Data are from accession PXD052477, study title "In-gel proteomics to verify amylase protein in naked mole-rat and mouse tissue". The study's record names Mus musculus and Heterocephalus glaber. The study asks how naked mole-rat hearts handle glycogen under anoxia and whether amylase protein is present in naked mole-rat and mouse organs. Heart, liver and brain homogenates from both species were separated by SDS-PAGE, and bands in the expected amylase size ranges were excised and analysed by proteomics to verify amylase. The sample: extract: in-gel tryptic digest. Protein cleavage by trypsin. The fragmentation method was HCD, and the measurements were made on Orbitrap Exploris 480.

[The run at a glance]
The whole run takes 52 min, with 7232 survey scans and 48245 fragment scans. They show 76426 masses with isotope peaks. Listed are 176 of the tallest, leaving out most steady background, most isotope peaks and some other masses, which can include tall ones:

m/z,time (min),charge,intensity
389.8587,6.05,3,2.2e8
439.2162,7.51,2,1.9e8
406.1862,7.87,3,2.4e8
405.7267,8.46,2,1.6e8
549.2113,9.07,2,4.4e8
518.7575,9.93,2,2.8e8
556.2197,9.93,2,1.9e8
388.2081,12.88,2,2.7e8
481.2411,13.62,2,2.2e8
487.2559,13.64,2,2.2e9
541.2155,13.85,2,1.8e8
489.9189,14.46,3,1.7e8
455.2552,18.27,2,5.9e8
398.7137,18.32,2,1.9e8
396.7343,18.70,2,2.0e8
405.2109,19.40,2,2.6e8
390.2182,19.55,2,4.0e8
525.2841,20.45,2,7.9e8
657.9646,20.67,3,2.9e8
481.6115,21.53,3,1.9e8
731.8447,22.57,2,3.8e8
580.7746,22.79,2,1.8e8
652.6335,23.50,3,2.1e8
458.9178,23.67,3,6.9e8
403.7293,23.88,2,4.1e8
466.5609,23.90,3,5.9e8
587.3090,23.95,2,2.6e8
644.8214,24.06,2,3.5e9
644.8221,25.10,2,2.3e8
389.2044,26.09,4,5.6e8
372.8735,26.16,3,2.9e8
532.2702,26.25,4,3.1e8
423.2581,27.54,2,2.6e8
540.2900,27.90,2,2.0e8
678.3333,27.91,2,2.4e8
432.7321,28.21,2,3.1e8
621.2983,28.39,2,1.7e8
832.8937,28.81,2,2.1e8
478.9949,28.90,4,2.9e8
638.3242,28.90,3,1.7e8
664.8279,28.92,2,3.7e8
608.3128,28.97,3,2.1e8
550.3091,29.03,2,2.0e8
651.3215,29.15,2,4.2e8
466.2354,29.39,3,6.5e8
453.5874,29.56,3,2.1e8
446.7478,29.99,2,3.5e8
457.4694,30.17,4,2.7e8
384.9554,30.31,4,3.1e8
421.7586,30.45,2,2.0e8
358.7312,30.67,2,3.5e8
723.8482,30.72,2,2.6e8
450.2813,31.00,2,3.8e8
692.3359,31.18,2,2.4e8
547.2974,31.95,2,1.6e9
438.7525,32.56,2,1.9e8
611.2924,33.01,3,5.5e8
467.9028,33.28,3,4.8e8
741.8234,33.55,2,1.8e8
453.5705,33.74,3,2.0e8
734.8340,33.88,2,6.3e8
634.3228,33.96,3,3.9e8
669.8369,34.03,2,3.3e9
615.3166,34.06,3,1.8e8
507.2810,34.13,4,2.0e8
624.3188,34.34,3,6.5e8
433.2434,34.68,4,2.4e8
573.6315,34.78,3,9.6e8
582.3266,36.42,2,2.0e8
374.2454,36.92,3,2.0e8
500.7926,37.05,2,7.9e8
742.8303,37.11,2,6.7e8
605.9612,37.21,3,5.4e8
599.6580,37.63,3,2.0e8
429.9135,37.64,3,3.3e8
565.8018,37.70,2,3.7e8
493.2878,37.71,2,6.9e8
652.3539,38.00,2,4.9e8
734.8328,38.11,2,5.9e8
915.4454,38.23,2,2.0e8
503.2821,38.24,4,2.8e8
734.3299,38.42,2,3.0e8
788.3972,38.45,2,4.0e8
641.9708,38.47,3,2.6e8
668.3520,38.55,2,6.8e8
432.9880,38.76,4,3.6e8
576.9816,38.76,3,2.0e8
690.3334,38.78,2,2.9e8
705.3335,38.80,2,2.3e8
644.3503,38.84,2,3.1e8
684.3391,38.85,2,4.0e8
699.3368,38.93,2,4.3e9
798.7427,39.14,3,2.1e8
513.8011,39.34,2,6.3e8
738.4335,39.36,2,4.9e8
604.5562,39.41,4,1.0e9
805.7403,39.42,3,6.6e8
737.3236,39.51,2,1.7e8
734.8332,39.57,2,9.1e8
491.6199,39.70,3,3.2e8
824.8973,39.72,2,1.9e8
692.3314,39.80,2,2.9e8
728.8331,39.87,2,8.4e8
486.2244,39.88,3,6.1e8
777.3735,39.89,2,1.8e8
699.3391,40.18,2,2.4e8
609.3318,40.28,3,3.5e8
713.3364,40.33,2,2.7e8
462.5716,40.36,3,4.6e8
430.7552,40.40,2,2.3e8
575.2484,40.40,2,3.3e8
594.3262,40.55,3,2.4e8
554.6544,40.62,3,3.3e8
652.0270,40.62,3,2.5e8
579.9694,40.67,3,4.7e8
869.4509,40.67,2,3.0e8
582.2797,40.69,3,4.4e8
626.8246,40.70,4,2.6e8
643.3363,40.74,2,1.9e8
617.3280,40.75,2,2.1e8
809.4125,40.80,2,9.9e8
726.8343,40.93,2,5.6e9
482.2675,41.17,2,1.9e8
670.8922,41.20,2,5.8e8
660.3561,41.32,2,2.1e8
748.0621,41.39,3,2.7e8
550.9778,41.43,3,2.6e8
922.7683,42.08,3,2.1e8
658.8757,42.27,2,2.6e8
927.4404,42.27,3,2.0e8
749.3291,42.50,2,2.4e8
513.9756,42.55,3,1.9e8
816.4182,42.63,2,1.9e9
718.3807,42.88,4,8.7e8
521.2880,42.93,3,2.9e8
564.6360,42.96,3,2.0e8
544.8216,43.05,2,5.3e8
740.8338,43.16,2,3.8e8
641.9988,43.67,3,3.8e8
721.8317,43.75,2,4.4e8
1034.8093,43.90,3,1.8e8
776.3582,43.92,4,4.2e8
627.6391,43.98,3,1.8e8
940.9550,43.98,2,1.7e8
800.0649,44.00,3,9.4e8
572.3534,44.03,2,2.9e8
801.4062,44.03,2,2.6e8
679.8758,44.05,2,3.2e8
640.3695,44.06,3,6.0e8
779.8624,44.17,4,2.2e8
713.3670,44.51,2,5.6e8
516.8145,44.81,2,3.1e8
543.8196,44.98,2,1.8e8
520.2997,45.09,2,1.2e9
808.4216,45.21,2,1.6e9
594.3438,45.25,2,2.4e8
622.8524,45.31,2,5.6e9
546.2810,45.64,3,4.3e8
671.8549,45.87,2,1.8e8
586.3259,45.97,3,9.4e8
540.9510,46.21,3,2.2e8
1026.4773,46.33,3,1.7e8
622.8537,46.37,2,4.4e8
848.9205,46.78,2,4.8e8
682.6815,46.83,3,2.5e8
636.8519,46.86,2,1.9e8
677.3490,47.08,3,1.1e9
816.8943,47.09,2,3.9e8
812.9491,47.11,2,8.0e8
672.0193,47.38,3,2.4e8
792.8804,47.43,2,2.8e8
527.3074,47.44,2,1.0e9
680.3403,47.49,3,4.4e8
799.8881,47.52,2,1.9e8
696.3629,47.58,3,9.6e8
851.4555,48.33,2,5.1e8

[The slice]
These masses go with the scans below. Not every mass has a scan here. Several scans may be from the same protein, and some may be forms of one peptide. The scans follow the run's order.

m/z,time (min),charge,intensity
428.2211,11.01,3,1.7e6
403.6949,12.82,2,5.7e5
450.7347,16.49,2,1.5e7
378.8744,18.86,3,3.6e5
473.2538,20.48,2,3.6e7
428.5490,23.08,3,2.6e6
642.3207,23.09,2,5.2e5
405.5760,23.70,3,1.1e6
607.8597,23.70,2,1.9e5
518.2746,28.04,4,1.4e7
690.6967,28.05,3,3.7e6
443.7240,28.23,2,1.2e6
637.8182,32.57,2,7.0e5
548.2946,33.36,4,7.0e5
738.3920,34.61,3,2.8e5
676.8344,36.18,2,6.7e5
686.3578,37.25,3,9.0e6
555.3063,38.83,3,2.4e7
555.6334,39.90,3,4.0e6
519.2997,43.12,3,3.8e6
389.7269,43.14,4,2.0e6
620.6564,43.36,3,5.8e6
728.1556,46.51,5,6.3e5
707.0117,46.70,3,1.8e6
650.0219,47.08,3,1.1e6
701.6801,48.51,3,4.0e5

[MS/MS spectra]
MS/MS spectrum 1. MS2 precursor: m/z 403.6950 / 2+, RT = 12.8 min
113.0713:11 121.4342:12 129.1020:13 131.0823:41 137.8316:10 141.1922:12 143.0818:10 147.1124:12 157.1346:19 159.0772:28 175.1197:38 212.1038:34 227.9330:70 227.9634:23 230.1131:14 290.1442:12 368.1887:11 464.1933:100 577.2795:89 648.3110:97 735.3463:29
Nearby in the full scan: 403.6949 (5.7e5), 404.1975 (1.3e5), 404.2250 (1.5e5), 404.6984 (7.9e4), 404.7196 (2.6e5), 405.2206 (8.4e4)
Peak annotations: y1+ +R 175.1197 | y2+ +D 290.1442 | y3+ +C(+71.04) 464.1933 | y4+ +L 577.2795 | y5+ +A 648.3110 | y6+ +S 735.3463 | b2+ +AS 159.0772 | b3+ +A 230.1131 | b3-H2O+ 212.1038 | a2+ 131.0823
Call: ASALC(+71.04)DR
Conf.: strong, 90%
Protein: Serine/threonine-protein phosphatase 2A 55 kDa regulatory subunit B alpha isoform (Ppp2r2a, Q6P1F6, Mus musculus) (or a close relative)

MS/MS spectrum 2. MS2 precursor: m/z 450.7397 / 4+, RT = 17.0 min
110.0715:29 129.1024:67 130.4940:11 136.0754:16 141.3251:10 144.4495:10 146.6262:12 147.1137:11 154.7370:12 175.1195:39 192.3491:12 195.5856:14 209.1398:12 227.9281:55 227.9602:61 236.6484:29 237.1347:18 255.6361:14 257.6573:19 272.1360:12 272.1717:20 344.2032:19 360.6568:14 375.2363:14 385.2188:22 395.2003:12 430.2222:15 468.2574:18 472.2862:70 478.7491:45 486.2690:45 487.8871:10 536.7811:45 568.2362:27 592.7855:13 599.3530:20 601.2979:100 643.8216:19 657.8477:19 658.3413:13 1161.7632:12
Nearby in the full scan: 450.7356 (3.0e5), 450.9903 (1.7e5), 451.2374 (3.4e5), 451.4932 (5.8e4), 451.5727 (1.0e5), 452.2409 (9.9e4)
Peak annotations: y1+ +R 175.1195 | y2+ +P 272.1717 | y4++ +NK 257.6573 | y9++ 536.7811 | y10++ +E 601.2979 | y11++ +L 657.8477 | b2+ +RD 272.1360 | b3+ +I 385.2188 | b4+ +T 486.2690 | b5+ +L 599.3530 | b11++ 643.8216 | y10-NH3++ 592.7855 | b4-H2O+ 468.2574
Call: RDITLEASREN(+0.98)NKPR
Conf.: strong, 90%
Protein: Serine/threonine-protein phosphatase 2A 55 kDa regulatory subunit B alpha isoform (Ppp2r2a, Q6P1F6, Mus musculus)

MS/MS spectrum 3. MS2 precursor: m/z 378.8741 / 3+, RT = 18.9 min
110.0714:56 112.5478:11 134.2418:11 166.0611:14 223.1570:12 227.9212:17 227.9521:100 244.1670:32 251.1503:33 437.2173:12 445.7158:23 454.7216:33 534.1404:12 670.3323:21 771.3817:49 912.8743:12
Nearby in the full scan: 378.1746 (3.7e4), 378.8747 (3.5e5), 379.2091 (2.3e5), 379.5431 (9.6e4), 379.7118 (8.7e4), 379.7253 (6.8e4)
Peak annotations: y2+ +PK 244.1670 | y5+ +AW(+31.99)H 670.3323 | y6+ +T 771.3817 | y7++ +H 454.7216 | y7-H2O++ 445.7158 | b7-H2O++ 437.2173 | internal LH-CO 223.1570 | internal LH 251.1503 | Imm-H 110.0714
Call: ILHTAW(+31.99)HPK
Conf.: strong, 85%
Close rivals: another sequence or form [very weak, 15%]
Protein: Serine/threonine-protein phosphatase 2A 55 kDa regulatory subunit B alpha isoform (Ppp2r2a, Q6P1F6, Mus musculus)

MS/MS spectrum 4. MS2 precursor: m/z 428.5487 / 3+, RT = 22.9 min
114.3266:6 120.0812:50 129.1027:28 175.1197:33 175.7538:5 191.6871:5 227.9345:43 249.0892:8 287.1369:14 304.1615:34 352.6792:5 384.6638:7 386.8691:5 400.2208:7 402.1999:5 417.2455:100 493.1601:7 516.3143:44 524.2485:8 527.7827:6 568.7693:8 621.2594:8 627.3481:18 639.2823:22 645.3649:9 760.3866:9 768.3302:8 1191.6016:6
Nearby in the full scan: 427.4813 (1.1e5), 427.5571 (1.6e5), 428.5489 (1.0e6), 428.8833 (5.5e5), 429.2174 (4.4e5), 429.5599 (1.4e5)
Peak annotations: y1+ +R 175.1197 | y2+ +E 304.1615 | y3+ +I 417.2455 | y4+ +V 516.3143 | y5+ +E 645.3649 | y6+ +D 760.3866 | b4+ 524.2485 | b5+ +D 639.2823 | b6+ +E 768.3302 | b6++ 384.6638 | y2-NH3+ 287.1369 | y3-NH3+ 400.2208 | y5-H2O+ 627.3481 | internal TM(+15.99) 249.0892 | internal TM(+15.99)DE 493.1601 | Imm-F 120.0812
Call: FKTM(+15.99)DEVIER
Conf.: very strong, 99%
Protein: Retinal dehydrogenase 2 (Aldh1a2, Q62148, Mus musculus)

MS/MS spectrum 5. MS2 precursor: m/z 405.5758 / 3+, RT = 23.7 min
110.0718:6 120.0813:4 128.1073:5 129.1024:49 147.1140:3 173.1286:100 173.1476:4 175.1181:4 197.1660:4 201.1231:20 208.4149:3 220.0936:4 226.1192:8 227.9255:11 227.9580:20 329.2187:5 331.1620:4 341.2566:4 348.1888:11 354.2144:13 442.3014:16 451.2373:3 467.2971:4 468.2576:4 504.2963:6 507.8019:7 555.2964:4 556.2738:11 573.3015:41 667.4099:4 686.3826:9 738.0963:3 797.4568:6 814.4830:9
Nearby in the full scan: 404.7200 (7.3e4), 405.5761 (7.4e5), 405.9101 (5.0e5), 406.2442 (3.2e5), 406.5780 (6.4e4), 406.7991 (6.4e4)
Peak annotations: y2+ +NS 220.0936 | y3+ +K 348.1888 | y5+ +PQ 573.3015 | y6+ +I 686.3826 | y7+ +K 814.4830 | y9++ +TV 507.8019 | b2+ +TV 201.1231 | y3-NH3+ 331.1620 | y5-NH3+ 556.2738 | y7-NH3+ 797.4568 | a2+ 173.1286 | internal PQ 226.1192 | internal TVK 329.2187 | internal VKI 341.2566 | internal PQK 354.2144 | internal TVKI 442.3014 | internal KIPQ 467.2971 | internal PQKN 468.2576
Call: TVTVKIPQKNS
Conf.: strong, 95%
Protein: Retinal dehydrogenase 2 (Aldh1a2, Q62148, Mus musculus)

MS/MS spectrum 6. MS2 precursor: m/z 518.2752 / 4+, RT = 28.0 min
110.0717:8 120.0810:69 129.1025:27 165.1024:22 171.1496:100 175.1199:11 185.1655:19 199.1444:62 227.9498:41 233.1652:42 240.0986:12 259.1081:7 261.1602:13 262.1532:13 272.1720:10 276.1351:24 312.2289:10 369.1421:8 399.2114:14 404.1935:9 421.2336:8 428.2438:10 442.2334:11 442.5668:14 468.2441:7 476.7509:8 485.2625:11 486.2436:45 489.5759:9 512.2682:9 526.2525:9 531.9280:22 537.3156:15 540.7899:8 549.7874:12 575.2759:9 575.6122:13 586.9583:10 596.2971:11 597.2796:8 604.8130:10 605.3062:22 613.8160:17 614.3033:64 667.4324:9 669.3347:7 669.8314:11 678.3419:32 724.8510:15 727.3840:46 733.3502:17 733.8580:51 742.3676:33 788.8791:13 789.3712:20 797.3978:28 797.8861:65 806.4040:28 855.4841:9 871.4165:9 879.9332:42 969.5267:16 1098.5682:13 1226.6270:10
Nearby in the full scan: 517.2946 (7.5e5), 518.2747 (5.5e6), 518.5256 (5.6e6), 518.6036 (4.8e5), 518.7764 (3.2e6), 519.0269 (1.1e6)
Peak annotations: y1+ +R 175.1199 | y2+ +S 262.1532 | y3+ +H 399.2114 | y4+ +S 486.2436 | y5+ +Q 614.3033 | y6+ +I 727.3840 | y7+ +K 855.4841 | y7++ 428.2438 | y8+ +N 969.5267 | y8++ 485.2625 | y9+ +E 1098.5682 | y9++ 549.7874 | y10+ +Q 1226.6270 | y10++ 613.8160 | y11++ +E 678.3419 | y12++ +Q 742.3676 | y13++ +Q 806.4040 | y14++ +F 879.9332 | y14+++ 586.9583 | b2+ +VV 199.1444 | b3+ +I 312.2289 | y5-H2O+ 596.2971 | y5-NH3+ 597.2796 | y8-NH3++ 476.7509 | y10-H2O++ 604.8130 | y10-NH3++ 605.3062 | y11-H2O++ 669.3347 | y11-NH3++ 669.8314 | y12-NH3++ 733.8580 | y13-H2O++ 797.3978 | y13-NH3++ 797.8861 | y14-NH3++ 871.4165 | a2+ 171.1496 | internal IF-CO 233.1652 | internal IF 261.1602 | internal FQ 276.1351 | internal FQQ 404.1935 | Imm-H 110.0717 | Imm-F 120.0810
Call: VVIFQQEQENKIQSHSR
Conf.: very strong, 99%
Protein: Serine/threonine-protein phosphatase 2A 55 kDa regulatory subunit B alpha isoform (Ppp2r2a, Q6P1F6, Mus musculus)

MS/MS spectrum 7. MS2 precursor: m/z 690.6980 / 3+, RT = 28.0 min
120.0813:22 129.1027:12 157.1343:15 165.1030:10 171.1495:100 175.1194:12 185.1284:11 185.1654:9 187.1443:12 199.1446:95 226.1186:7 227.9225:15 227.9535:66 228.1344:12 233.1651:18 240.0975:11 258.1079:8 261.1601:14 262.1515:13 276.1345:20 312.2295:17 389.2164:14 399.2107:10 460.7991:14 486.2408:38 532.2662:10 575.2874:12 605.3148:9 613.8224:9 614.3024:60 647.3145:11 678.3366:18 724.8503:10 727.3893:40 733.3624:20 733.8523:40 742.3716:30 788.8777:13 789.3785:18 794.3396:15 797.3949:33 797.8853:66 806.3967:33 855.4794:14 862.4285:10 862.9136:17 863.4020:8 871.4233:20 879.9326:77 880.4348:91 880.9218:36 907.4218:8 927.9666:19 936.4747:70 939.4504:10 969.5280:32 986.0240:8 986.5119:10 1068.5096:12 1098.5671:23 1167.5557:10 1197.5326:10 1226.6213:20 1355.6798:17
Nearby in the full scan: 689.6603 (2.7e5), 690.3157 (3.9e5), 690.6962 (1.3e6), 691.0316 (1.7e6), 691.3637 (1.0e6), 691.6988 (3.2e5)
The same neutral mass as scan 6, at another charge and at about the same time. The peaks in common include scan 6's y8+, y9+, y10+, y10++, y11++, y12++, y13++ and y14++.
Peak annotations: y1+ +R 175.1194 | y2+ +S 262.1515 | y3+ +H 399.2107 | y4+ +S 486.2408 | y5+ +Q 614.3024 | y6+ +I 727.3893 | y7+ +K 855.4794 | y8+ +N 969.5280 | y9+ +E 1098.5671 | y10+ +Q 1226.6213 | y10++ 613.8224 | y11+ +E 1355.6798 | y11++ 678.3366 | y12++ +Q 742.3716 | y13++ +Q 806.3967 | y14++ +F 879.9326 | y15++ +I 936.4747 | b2+ +VV 199.1446 | b3+ +I 312.2295 | y12-H2O++ 733.3624 | y12-NH3++ 733.8523 | y13-H2O++ 797.3949 | y13-NH3++ 797.8853 | y14-NH3++ 871.4233 | y15-NH3++ 927.9666 | a2+ 171.1495 | internal IF-CO 233.1651 | internal QE-H2O 240.0975 | internal QE 258.1079 | internal IF 261.1601 | internal FQ 276.1345 | internal IFQ 389.2164 | Imm-F 120.0813 | y14++ isotope 880.4348
Call: VVIFQQEQENKIQSHSR
Conf.: very strong, 99%
Protein: Serine/threonine-protein phosphatase 2A 55 kDa regulatory subunit B alpha isoform (Ppp2r2a, Q6P1F6, Mus musculus)

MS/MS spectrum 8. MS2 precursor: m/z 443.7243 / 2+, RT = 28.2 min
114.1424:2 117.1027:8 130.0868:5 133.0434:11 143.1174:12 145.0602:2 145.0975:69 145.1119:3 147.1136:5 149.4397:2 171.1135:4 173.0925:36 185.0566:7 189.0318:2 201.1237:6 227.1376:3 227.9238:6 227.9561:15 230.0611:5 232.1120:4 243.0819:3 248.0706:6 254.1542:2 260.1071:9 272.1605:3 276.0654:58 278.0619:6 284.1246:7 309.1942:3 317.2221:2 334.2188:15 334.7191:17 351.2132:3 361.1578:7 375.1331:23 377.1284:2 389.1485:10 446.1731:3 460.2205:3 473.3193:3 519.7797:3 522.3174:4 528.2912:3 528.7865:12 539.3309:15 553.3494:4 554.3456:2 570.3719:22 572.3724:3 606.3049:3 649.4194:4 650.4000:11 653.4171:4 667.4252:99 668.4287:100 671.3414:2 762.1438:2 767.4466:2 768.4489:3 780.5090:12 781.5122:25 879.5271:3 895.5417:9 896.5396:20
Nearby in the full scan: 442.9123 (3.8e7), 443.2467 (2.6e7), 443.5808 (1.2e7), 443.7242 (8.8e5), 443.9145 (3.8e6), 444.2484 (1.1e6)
Peak annotations: none made
Call: no reliable match
Seems to contain ions of: TAVC(+57.02)DIPPRGLK, 3+, precursor 442.91. Ions: y1+ 147.1136 | b2+ 173.0925 | b3+ 272.1605 | y4+ 473.3193 | y5+ 570.3719 | y6+ 667.4252 | y7+ 780.5090 | y8+ 895.5417

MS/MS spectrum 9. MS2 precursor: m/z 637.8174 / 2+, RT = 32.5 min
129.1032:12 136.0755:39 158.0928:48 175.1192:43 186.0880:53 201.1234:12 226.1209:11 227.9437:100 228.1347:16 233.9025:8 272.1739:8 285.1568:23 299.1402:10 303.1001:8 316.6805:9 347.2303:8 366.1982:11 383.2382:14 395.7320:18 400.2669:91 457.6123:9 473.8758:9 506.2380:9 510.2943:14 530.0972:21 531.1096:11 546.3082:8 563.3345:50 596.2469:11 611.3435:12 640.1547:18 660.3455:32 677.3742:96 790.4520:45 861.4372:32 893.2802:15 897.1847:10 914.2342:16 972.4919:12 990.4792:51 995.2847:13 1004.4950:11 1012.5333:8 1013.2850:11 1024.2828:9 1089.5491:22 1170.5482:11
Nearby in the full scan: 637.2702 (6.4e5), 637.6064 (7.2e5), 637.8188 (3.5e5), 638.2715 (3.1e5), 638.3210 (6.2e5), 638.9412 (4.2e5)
Peak annotations: y3+ +SIK 347.2303 | y4+ +Y 510.2943 | y5+ +T 611.3435 | y7+ +SY 861.4372 | y8+ +E 990.4792 | y9+ +V 1089.5491 | b2+ +NA 186.0880 | b3+ +V 285.1568 | y1-H2O+ 129.1032 | a2+ 158.0928 | Imm-Y 136.0755
Call: NAVESYTYSIK
Conf.: very strong, 99%
Protein: Heat shock-related 70 kDa protein 2 (Hspa2, A0AAX6NV36, Heterocephalus glaber)

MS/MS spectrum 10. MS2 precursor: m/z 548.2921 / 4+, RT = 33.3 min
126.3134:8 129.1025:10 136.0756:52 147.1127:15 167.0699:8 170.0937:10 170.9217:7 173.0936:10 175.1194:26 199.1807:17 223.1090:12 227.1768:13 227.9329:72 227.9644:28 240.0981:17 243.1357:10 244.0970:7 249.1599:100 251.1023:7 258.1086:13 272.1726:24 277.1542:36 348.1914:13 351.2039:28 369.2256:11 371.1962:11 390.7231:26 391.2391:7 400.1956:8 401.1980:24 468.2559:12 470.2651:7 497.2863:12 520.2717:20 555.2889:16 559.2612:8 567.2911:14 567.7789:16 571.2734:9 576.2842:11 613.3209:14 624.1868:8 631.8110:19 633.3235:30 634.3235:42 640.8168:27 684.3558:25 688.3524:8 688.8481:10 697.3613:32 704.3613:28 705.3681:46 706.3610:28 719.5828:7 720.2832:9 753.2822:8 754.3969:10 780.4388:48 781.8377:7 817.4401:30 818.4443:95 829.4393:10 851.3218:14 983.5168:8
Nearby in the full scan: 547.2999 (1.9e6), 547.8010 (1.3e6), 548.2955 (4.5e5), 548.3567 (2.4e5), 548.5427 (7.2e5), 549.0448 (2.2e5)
Peak annotations: y1+ +K 147.1127 | y4+ +PSH 468.2559 | y5+ +S 555.2889 | y7+ +PK 780.4388 | y7++ 390.7231 | y10++ +QQD 576.2842 | y11++ +E 640.8168 | y12++ +L 697.3613 | b2+ +LL 227.1768 | b5+ +EQE 613.3209 | b6+ +A 684.3558 | b14++ 818.4443 | y1-H2O+ 129.1025 | y10-H2O++ 567.2911 | y10-NH3++ 567.7789 | y11-H2O++ 631.8110 | y12-H2O++ 688.3524 | y12-NH3++ 688.8481 | a2+ 199.1807 | internal LEQ 371.1962
Call: LLEQEALLEQQDPKSPSHK
Conf.: very strong, 99%
Protein: Formin-like protein 2 isoform X1 (Fmnl2, A0AAX6QLS5, Heterocephalus glaber)

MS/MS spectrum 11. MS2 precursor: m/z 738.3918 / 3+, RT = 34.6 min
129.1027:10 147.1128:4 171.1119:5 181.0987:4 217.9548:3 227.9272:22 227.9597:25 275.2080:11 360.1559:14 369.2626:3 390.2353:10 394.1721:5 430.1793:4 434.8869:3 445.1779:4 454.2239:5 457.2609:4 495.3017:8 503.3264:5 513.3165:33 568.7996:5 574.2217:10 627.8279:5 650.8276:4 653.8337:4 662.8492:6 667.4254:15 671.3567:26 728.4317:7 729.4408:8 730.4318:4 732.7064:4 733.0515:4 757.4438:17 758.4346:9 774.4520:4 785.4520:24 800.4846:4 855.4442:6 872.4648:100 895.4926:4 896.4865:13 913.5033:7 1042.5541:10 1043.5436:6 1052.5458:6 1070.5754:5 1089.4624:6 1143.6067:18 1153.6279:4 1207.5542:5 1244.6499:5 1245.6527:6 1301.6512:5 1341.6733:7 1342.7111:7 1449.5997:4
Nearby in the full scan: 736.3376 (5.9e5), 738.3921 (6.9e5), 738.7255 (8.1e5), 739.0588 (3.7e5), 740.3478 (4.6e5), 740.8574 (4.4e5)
Peak annotations: y1+ +K 147.1128 | y2+ +K 275.2080 | y3+ +D 390.2353 | y4+ +I 503.3264 | y6+ +PQ 728.4317 | y7+ +G 785.4520 | y8+ +Q 913.5033 | y8++ 457.2609 | y9+ +E 1042.5541 | y10+ +T 1143.6067 | y11+ +T 1244.6499 | y12++ +P 671.3567 | b3+ +RIV 369.2626 | b5+ +GS 513.3165 | b7+ +PF 757.4438 | b8+ +D 872.4648 | b10+ +PT 1070.5754 | b12++ +TE 650.8276 | y1-H2O+ 129.1027 | y8-H2O+ 895.4926 | y8-NH3+ 896.4865 | y12-NH3++ 662.8492 | b5-H2O+ 495.3017 | b8-NH3+ 855.4442 | b10-H2O+ 1052.5458 | a7+ 729.4408 | precursor-NH3+++ 732.7064 | internal PFD 360.1559 | y11+ isotope 1245.6527
Call: RIVGSPFDPTTEQGPQIDKK
Conf.: very strong, 99%
Protein: Retinal dehydrogenase 2 (Aldh1a2, Q62148, Mus musculus)

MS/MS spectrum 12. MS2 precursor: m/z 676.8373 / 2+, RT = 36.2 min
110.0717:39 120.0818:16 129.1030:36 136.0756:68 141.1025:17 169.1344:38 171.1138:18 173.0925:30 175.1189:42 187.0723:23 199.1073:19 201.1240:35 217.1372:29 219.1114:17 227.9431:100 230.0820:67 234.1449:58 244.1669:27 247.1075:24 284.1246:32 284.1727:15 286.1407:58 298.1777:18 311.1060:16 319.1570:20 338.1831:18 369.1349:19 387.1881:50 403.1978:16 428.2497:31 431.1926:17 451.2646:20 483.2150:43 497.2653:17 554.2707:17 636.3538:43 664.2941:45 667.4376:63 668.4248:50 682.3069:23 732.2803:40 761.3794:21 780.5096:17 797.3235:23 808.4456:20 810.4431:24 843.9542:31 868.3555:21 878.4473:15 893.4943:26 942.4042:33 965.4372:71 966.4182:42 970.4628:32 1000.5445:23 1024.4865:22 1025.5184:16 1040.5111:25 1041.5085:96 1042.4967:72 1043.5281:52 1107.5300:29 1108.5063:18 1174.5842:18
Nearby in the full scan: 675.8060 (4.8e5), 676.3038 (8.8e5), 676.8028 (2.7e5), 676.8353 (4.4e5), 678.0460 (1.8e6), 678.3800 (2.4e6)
Peak annotations: none made
Call: unidentified

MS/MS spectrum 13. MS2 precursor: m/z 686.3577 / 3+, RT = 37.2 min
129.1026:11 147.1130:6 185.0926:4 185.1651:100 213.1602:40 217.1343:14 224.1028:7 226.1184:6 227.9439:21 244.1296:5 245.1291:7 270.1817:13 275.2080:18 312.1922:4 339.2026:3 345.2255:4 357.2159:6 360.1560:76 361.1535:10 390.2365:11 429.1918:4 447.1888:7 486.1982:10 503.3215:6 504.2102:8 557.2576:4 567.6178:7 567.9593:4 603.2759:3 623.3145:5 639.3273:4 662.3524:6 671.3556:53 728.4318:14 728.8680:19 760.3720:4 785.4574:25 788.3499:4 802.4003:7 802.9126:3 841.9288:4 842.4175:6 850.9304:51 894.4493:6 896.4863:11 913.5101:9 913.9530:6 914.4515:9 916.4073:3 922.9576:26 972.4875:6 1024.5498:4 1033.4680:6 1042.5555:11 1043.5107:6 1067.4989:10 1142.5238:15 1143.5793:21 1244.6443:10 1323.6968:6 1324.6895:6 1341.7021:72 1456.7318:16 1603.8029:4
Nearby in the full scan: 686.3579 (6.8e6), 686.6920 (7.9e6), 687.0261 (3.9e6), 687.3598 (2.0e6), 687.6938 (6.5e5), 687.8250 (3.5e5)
Against scan 11, this peptide measures about 156.10 Da lighter. The peaks in common include scan 11's y3+, y4+, y6+, y7+, y8+, y9+, y11+ and y12++. Shifted by that mass: that scan's b3+ to 213.1602 (b2+ here), b5+ to 357.2159 (b4+ here).
Peak annotations: y1+ +K 147.1130 | y2+ +K 275.2080 | y3+ +D 390.2365 | y4+ +I 503.3215 | y6+ +PQ 728.4318 | y7+ +G 785.4574 | y8+ +Q 913.5101 | y9+ +E 1042.5555 | y11+ +TT 1244.6443 | y12+ +P 1341.7021 | y12++ 671.3556 | y13+ +D 1456.7318 | y13++ 728.8680 | y14+ +F 1603.8029 | y14++ 802.4003 | y15++ +P 850.9304 | y16++ +S 894.4493 | y17++ +G 922.9576 | y18++ +V 972.4875 | b2+ +IV 213.1602 | b3+ +G 270.1817 | b4+ +S 357.2159 | y1-H2O+ 129.1026 | y8-NH3+ 896.4863 | y9-H2O+ 1024.5498 | y12-H2O+ 1323.6968 | y12-NH3+ 1324.6895 | y12-H2O++ 662.3524 | y15-H2O++ 841.9288 | y15-NH3++ 842.4175 | y17-H2O++ 913.9530 | b4-H2O+ 339.2026 | a2+ 185.1651 | internal SP 185.0926 | internal PF-CO 217.1343 | internal PQ 226.1184 | internal DK 244.1296 | internal PF 245.1291 | internal PFD 360.1560 | internal SPFD 447.1888 | internal PTTEQ 557.2576 | y17-H2O++ isotope 914.4515
Call: IVGSPFDPTTEQGPQIDKK
Conf.: very strong, 99%
Protein: Retinal dehydrogenase 2 (Aldh1a2, Q62148, Mus musculus)

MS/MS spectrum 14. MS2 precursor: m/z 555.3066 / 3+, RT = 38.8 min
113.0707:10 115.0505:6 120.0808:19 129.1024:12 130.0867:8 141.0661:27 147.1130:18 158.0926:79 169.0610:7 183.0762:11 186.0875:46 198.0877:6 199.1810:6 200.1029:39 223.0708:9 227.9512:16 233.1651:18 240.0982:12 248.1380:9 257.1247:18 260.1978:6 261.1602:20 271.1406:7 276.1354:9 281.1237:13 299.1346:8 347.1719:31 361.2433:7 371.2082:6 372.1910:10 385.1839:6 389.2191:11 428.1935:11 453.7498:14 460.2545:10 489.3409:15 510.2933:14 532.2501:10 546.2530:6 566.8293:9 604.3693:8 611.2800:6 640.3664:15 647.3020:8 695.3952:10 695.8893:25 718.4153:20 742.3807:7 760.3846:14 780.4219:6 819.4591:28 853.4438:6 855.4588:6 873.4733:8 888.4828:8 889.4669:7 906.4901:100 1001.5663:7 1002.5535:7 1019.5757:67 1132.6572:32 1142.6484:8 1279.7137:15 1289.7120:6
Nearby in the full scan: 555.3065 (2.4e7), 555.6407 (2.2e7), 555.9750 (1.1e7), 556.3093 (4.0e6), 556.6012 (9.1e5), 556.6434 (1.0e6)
Peak annotations: y1+ +K 147.1130 | y2+ +I 260.1978 | y3+ +T 361.2433 | y4+ +K 489.3409 | y5+ +D 604.3693 | y6+ +N 718.4153 | y7+ +T 819.4591 | y8+ +S 906.4901 | y8++ 453.7498 | y9+ +L 1019.5757 | y9++ 510.2933 | y10+ +L 1132.6572 | y10++ 566.8293 | y11+ +F 1279.7137 | y11++ 640.3664 | b2+ +NA 186.0875 | b3+ +A 257.1247 | b4+ +Q 385.1839 | b5+ +F 532.2501 | y1-H2O+ 129.1024 | y1-NH3+ 130.0867 | y8-H2O+ 888.4828 | y8-NH3+ 889.4669 | y9-H2O+ 1001.5663 | y9-NH3+ 1002.5535 | y12-H2O++ 695.3952 | y12-NH3++ 695.8893 | b2-NH3+ 169.0610 | b3-NH3+ 240.0982 | a2+ 158.0926 | internal AQ 200.1029 | internal FL-CO 233.1651 | internal QF-CO 248.1380 | internal FL 261.1602 | internal AAQ 271.1406 | internal QF 276.1354 | internal AQF 347.1719 | internal QFL 389.2191 | internal AQFL 460.2545 | Imm-F 120.0808
Call: NAAQFLLSTNDKTIK
Conf.: very strong, 99%
Protein: Serine/threonine-protein phosphatase 2A 55 kDa regulatory subunit B alpha isoform (Ppp2r2a, Q6P1F6, Mus musculus)

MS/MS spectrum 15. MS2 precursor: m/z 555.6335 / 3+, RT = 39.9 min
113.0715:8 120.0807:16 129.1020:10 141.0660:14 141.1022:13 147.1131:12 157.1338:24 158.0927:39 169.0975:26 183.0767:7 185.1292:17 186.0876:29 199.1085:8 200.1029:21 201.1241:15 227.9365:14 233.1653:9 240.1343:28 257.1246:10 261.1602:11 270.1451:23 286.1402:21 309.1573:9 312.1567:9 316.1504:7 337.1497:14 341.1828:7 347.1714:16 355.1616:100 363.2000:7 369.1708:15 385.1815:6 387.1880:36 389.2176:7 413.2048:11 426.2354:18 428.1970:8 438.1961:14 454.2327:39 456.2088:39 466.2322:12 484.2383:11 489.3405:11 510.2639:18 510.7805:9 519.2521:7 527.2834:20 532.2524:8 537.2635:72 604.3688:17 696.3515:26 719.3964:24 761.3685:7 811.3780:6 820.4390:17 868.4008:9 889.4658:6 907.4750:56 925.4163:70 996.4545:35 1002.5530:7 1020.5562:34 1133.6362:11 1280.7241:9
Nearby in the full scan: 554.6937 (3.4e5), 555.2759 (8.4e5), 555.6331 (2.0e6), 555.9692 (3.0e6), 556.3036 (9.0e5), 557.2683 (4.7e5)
Compared with scan 14, the neutral mass is about 0.98 Da heavier. Shared peaks include that scan's b2+, b3+, b4+, b5+, y1+, y4+ and y5+. Shifted by that mass, divided by the ion's charge: that scan's y6+ to 719.3964, y7+ to 820.4390, y8+ to 907.4750, y9+ to 1020.5562, y9++ to 510.7805.
Peak annotations: y1+ +K 147.1131 | y4+ +KTI 489.3405 | y5+ +D 604.3688 | y6+ +N(+0.98) 719.3964 | y7+ +T 820.4390 | y8+ +S 907.4750 | y9+ +L 1020.5562 | y9++ 510.7805 | y10+ +L 1133.6362 | y11+ +F 1280.7241 | b2+ +NA 186.0876 | b3+ +A 257.1246 | b4+ +Q 385.1815 | b5+ +F 532.2524 | y1-H2O+ 129.1020 | y8-H2O+ 889.4658 | y9-H2O+ 1002.5530 | a2+ 158.0927 | internal AQF 347.1714 | internal QFL 389.2176 | Imm-F 120.0807
Call: NAAQFLLSTN(+0.98)DKTIK
Conf.: very strong, 99%
Protein: Serine/threonine-protein phosphatase 2A 55 kDa regulatory subunit B alpha isoform (Ppp2r2a, Q6P1F6, Mus musculus)

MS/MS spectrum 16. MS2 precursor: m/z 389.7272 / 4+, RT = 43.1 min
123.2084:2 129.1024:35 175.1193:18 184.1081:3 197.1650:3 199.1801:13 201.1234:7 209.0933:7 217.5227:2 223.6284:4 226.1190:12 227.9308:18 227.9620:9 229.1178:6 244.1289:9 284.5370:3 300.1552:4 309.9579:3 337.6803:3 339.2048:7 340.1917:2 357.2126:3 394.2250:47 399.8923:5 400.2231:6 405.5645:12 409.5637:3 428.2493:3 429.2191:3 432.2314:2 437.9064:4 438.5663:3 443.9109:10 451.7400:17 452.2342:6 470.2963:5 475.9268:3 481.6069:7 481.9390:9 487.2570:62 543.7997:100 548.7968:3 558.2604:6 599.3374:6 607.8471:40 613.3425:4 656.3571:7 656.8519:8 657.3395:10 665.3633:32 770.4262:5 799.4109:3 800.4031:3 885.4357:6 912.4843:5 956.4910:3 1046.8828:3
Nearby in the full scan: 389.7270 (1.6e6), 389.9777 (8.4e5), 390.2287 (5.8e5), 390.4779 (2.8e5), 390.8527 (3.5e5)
Peak annotations: y1+ +R 175.1193 | y3++ +RD 223.6284 | y5++ +VE 337.6803 | y6++ +L 394.2250 | y7++ +D 451.7400 | y8++ +A 487.2570 | y9++ +L 543.7997 | y10++ +K 607.8471 | y10+++ 405.5645 | y11++ +D 665.3633 | y11+++ 443.9109 | y12+++ +L 481.6069 | b4+ 470.2963 | y3-NH3+ 429.2191 | y4-NH3+ 558.2604 | y5-H2O+ 656.3571 | y5-NH3+ 657.3395 | y6-NH3+ 770.4262 | y7-NH3+ 885.4357 | y8-NH3+ 956.4910 | y10-NH3++ 599.3374 | y11-NH3++ 656.8519 | a2+ 199.1801 | internal LD-CO 201.1234 | internal LD 229.1178 | internal DK 244.1289 | internal LAD 300.1552 | internal LDK 357.2126 | internal DKLA 428.2493 | y12+++ isotope 481.9390
Call: LLDKLADLVERDR
Conf.: very strong, 99%
Protein: Retinal dehydrogenase 2 (Aldh1a2, Q62148, Mus musculus)

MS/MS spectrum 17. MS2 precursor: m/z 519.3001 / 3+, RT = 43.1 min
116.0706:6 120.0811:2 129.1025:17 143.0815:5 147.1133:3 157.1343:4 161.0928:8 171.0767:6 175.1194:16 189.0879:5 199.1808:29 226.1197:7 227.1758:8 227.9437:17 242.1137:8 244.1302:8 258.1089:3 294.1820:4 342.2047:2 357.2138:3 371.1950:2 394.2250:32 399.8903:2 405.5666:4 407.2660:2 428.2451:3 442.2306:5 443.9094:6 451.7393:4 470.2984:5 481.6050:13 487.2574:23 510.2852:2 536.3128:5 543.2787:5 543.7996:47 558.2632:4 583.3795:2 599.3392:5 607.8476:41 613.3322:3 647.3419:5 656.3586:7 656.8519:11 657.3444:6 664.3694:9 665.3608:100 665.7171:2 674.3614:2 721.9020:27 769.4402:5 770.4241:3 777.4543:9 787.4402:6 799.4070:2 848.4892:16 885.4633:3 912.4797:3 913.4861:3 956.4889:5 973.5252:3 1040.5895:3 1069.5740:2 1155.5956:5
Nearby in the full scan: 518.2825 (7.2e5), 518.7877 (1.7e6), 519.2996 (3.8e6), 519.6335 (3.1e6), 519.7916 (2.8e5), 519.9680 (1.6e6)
The same neutral mass as scan 16, in a different charge state and at about the same time. The peaks in common include that scan's y7++, y8++, y9++, y10++, y10+++, y11++, y11+++ and y12+++.
Peak annotations: y1+ +R 175.1194 | y5+ 674.3614 | y6+ +L 787.4402 | y6++ 394.2250 | y7++ +D 451.7393 | y8++ +A 487.2574 | y9++ +L 543.7996 | y10++ +K 607.8476 | y10+++ 405.5666 | y11++ +D 665.3608 | y11+++ 443.9094 | y12++ +L 721.9020 | y12+++ 481.6050 | b2+ +LL 227.1758 | b3+ +D 342.2047 | b4+ +K 470.2984 | b5+ +L 583.3795 | b7+ +AD 769.4402 | y4-NH3+ 558.2632 | y6-NH3+ 770.4241 | y8-NH3+ 956.4889 | y9-NH3+ 1069.5740 | y10-NH3++ 599.3392 | y11-NH3++ 656.8519 | a2+ 199.1808 | internal DK 244.1302 | internal LDK 357.2138
Call: LLDKLADLVERDR
Conf.: very strong, 99%
Protein: Retinal dehydrogenase 2 (Aldh1a2, Q62148, Mus musculus)

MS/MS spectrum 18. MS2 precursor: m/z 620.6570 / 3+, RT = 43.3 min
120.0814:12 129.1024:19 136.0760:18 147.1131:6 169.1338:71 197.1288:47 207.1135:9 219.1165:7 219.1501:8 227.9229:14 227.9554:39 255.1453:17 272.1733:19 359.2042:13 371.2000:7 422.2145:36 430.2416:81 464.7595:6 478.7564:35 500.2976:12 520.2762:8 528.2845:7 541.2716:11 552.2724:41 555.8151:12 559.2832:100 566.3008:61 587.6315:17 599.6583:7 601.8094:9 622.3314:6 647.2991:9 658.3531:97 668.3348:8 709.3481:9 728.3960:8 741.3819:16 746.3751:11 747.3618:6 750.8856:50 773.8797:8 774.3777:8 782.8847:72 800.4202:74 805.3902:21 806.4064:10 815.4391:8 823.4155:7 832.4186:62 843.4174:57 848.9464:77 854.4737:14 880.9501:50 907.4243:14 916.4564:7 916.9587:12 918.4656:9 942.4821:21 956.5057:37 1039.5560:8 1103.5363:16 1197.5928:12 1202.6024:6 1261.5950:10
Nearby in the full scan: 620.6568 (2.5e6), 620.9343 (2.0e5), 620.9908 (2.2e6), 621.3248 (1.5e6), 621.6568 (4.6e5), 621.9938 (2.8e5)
Peak annotations: y2+ +PR 272.1733 | y3+ +S 359.2042 | y4+ +A 430.2416 | y5+ +E 559.2832 | y6+ +V 658.3531 | y7+ +M(+15.99) 805.3902 | y8+ +L 918.4656 | y11+ +PMD 1261.5950 | y12++ +R 709.3481 | y13++ +F 782.8847 | y14++ +V 832.4186 | y15++ +P 880.9501 | y15+++ 587.6315 | b2+ +VP 197.1288 | b8+ 942.4821 | b9++ +L 528.2845 | b10+ +M(+15.99) 1202.6024 | b10++ 601.8094 | b15++ 843.4174 | y2-NH3+ 255.1453 | y4-NH3++ 207.1135 | y5-H2O+ 541.2716 | y8-CH4SO+ 854.4737 | y11-CH4SO+ 1197.5928 | y13-CH4SO++ 750.8856 | y13-H2O++ 773.8797 | y13-NH3++ 774.3777 | y14-CH4SO++ 800.4202 | y14-H2O++ 823.4155 | y15-CH4SO++ 848.9464 | a2+ 169.1338 | internal PVFR 500.2976 | internal PVFRPM 728.3960 | Imm-F 120.0814
Call: VPVFRPMDLM(+15.99)VEASPR
Conf.: very strong, 99%
Protein: Serine/threonine-protein phosphatase 2A 55 kDa regulatory subunit B alpha isoform (Ppp2r2a, Q6P1F6, Mus musculus)

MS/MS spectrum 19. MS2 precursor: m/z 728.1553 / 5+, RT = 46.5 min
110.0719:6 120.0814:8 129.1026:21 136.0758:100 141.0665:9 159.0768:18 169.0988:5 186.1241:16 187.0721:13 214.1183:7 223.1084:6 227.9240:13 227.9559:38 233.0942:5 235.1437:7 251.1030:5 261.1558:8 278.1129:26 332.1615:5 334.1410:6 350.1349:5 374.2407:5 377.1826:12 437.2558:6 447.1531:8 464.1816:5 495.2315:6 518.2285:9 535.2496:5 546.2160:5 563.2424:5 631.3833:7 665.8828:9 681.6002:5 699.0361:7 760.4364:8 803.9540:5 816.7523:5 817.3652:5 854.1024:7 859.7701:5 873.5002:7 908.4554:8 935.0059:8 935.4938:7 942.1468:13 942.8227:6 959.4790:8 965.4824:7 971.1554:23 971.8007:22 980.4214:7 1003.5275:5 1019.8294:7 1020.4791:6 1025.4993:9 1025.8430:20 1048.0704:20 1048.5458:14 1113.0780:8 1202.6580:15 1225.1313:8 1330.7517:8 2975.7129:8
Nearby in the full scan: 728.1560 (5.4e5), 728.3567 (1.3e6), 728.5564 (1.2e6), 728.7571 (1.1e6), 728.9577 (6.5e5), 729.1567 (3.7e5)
Peak annotations: y2+ +NK 261.1558 | y3+ +I 374.2407 | y5+ +EK 631.3833 | y7+ +IE 873.5002 | y7++ 437.2558 | y10+ +SLE 1202.6580 | y11+ +K 1330.7517 | y11++ 665.8828 | y13++ +YL 803.9540 | y15++ +FD 935.0059 | y17++ +PE 1048.0704 | y17+++ 699.0361 | y20+++ +SHE 816.7523 | y22+++ +FQ 908.4554 | y23+++ +T 942.1468 | y24+++ +S 971.1554 | y25+++ +Y 1025.4993 | b2+ +GE 187.0721 | b3+ +Y 350.1349 | b4+ +N 464.1816 | b5+ +V 563.2424 | y1-H2O+ 129.1026 | b4-NH3+ 447.1531 | b5-NH3+ 546.2160 | a2+ 159.0768 | a5+ 535.2496 | internal NV-CO 186.1241 | internal NV 214.1183 | internal YS-CO 223.1084 | internal YS-H2O 233.0942 | internal YS 251.1030 | internal YN 278.1129 | internal YNV 377.1826 | Imm-H 110.0719 | Imm-F 120.0814 | Imm-Y 136.0758
Call: GEYNVYSTFQSHEPEFDYLKSLEIEEKINK
Conf.: very strong, 99%
Protein: Serine/threonine-protein phosphatase 2A 55 kDa regulatory subunit B alpha isoform (Ppp2r2a, Q6P1F6, Mus musculus) (or a close relative)

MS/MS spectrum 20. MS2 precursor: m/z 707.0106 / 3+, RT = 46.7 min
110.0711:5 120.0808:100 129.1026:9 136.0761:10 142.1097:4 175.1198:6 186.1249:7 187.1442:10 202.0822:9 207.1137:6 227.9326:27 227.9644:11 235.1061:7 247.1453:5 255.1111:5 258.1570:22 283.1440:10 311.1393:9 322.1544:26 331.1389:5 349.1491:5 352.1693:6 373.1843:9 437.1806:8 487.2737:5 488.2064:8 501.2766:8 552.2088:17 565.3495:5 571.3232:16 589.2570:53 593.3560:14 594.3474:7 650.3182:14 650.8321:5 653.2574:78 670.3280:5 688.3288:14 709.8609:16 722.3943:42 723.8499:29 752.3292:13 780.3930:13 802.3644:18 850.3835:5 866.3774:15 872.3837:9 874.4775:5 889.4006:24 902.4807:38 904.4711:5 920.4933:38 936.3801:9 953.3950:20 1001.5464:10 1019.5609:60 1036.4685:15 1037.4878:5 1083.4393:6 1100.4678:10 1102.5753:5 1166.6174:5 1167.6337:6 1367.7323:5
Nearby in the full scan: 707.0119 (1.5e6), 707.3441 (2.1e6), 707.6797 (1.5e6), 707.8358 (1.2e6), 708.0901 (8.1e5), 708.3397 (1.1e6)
Peak annotations: y1+ +R 175.1198 | y2+ +M(+15.99) 322.1544 | y3+ +D 437.1806 | y4+ +D 552.2088 | y5+ +T 653.2574 | y6+ +V 752.3292 | y7+ +N 866.3774 | y8+ +S 953.3950 | y9+ +F 1100.4678 | b2+ +KG 186.1249 | b5+ +FFI 593.3560 | b6+ +E 722.3943 | b8+ +PT 920.4933 | b9+ +V 1019.5609 | b10+ +F 1166.6174 | y2-CH4SO+ 258.1570 | y3-CH4SO+ 373.1843 | y5-CH4SO+ 589.2570 | y6-CH4SO+ 688.3288 | y8-CH4SO+ 889.4006 | y8-NH3+ 936.3801 | y9-CH4SO+ 1036.4685 | y9-NH3+ 1083.4393 | b8-H2O+ 902.4807 | b9-H2O+ 1001.5464 | b9-H2O++ 501.2766 | a5+ 565.3495 | internal SN 202.0822 | internal VF 247.1453 | internal GFF 352.1693 | Imm-F 120.0808
Call: KGFFIEPTVFSNVTDDM(+15.99)R
Conf.: very strong, 99%
Protein: Retinal dehydrogenase 2 (Aldh1a2, Q62148, Mus musculus)

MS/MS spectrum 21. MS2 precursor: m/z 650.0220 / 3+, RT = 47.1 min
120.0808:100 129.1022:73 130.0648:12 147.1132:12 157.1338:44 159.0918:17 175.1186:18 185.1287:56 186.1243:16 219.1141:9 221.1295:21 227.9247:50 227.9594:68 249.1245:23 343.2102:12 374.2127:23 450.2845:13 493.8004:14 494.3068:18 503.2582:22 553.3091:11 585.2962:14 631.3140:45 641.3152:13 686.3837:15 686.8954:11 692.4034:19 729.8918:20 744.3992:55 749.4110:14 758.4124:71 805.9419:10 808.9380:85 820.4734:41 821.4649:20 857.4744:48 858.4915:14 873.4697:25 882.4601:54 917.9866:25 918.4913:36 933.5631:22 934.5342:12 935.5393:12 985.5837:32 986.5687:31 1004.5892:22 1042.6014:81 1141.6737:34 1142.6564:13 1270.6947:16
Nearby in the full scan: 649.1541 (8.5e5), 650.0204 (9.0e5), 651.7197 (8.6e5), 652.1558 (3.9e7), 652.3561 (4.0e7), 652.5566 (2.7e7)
Peak annotations: y1+ +R 175.1186 | y4+ +AAG 374.2127 | y5+ +E 503.2582 | y6+ +Q 631.3140 | y7+ +I 744.3992 | y8+ +L 857.4744 | y9+ +K 985.5837 | y10+ +G 1042.6014 | y11+ +V 1141.6737 | y12+ +E 1270.6947 | y13++ +T 686.3837 | y14++ +S 729.8918 | y15++ +G 758.4124 | y16++ +T 808.9380 | y17++ +F 882.4601 | y18++ +A 917.9866 | b2+ +IA 185.1287 | y15-H2O++ 749.4110 | y17-H2O++ 873.4697 | a2+ 157.1338 | internal GK 186.1243 | internal AF 219.1141 | internal FT-CO 221.1295 | internal FT 249.1245 | Imm-F 120.0808 | y18++ isotope 918.4913
Call: IAFTGSTEVGKLIQEAAGR
Conf.: very strong, 99%
Protein: Retinal dehydrogenase 2 (Aldh1a2, Q62148, Mus musculus)

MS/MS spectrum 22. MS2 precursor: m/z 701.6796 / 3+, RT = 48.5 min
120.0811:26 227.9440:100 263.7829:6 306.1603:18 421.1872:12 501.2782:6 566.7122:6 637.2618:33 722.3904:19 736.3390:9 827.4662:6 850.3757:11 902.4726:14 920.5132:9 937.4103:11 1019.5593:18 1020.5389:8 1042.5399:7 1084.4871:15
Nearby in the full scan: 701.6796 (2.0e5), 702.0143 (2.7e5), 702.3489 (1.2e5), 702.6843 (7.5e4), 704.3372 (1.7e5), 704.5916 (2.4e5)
Relative to scan 20, this peptide measures about 15.99 Da lighter. Recurring here: that scan's b6+ and b9+. Shifted by that mass: scan 20's y2+ to 306.1603, y3+ to 421.1872, y5+ to 637.2618, y6+ to 736.3390, y7+ to 850.3757.
Peak annotations: y2+ +MR 306.1603 | y3+ +D 421.1872 | y5+ +TD 637.2618 | y6+ +V 736.3390 | y7+ +N 850.3757 | y8+ +S 937.4103 | y9+ +F 1084.4871 | b6+ 722.3904 | b9+ +PTV 1019.5593 | b8-H2O+ 902.4726 | b9-H2O++ 501.2782 | Imm-F 120.0811
Call: KGFFIEPTVFSNVTDDMR
Conf.: strong, 90%
Protein: Retinal dehydrogenase 2 (Aldh1a2, Q62148, Mus musculus)

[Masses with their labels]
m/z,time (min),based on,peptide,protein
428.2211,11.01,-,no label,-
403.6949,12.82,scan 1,ASALC(+71.04)DR,Ppp2r2a (or a close relative)
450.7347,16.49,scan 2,RDITLEASREN(+0.98)NKPR,Ppp2r2a
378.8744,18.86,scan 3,ILHTAW(+31.99)HPK,Ppp2r2a
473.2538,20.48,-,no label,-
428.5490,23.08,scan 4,FKTM(+15.99)DEVIER,Aldh1a2
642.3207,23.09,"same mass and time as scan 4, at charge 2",FKTM(+15.99)DEVIER,Aldh1a2
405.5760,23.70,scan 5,TVTVKIPQKNS,Aldh1a2
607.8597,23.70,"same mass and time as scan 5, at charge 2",TVTVKIPQKNS,Aldh1a2
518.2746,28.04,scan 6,VVIFQQEQENKIQSHSR,Ppp2r2a
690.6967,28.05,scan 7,VVIFQQEQENKIQSHSR,Ppp2r2a
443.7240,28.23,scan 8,no label,-
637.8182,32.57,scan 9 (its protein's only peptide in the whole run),NAVESYTYSIK,Hspa2 (rests on one peptide)
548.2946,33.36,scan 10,LLEQEALLEQQDPKSPSHK,Fmnl2
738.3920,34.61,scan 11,RIVGSPFDPTTEQGPQIDKK,Aldh1a2
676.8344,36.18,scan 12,no label,-
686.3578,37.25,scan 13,IVGSPFDPTTEQGPQIDKK,Aldh1a2
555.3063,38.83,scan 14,NAAQFLLSTNDKTIK,Ppp2r2a
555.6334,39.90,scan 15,NAAQFLLSTN(+0.98)DKTIK,Ppp2r2a
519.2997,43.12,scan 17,LLDKLADLVERDR,Aldh1a2
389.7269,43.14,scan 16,LLDKLADLVERDR,Aldh1a2
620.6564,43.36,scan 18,VPVFRPMDLM(+15.99)VEASPR,Ppp2r2a
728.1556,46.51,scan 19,GEYNVYSTFQSHEPEFDYLKSLEIEEKINK,Ppp2r2a (or a close relative)
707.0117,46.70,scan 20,KGFFIEPTVFSNVTDDM(+15.99)R,Aldh1a2
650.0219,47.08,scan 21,IAFTGSTEVGKLIQEAAGR,Aldh1a2
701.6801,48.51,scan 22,KGFFIEPTVFSNVTDDMR,Aldh1a2

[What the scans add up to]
- Scans 1, 2, 3, 6, 7, 14, 15, 18 and 19: 7 peptides of Serine/threonine-protein phosphatase 2A 55 kDa regulatory subunit B alpha isoform (Ppp2r2a, Q6P1F6, Mus musculus). These scans cover residues 52-98, 106-120, 154-169, 258-264, 375-389 and 419-427 of its 447 residues. 2 of the peptides could also come from a close relative.
- Scans 4, 5, 11, 13, 16, 17, 20, 21 and 22: 7 peptides of Retinal dehydrogenase 2 (Aldh1a2, Q62148, Mus musculus). These scans cover residues 105-117, 259-277, 347-366, 395-412, 428-437 and 508-518 of its 518 residues.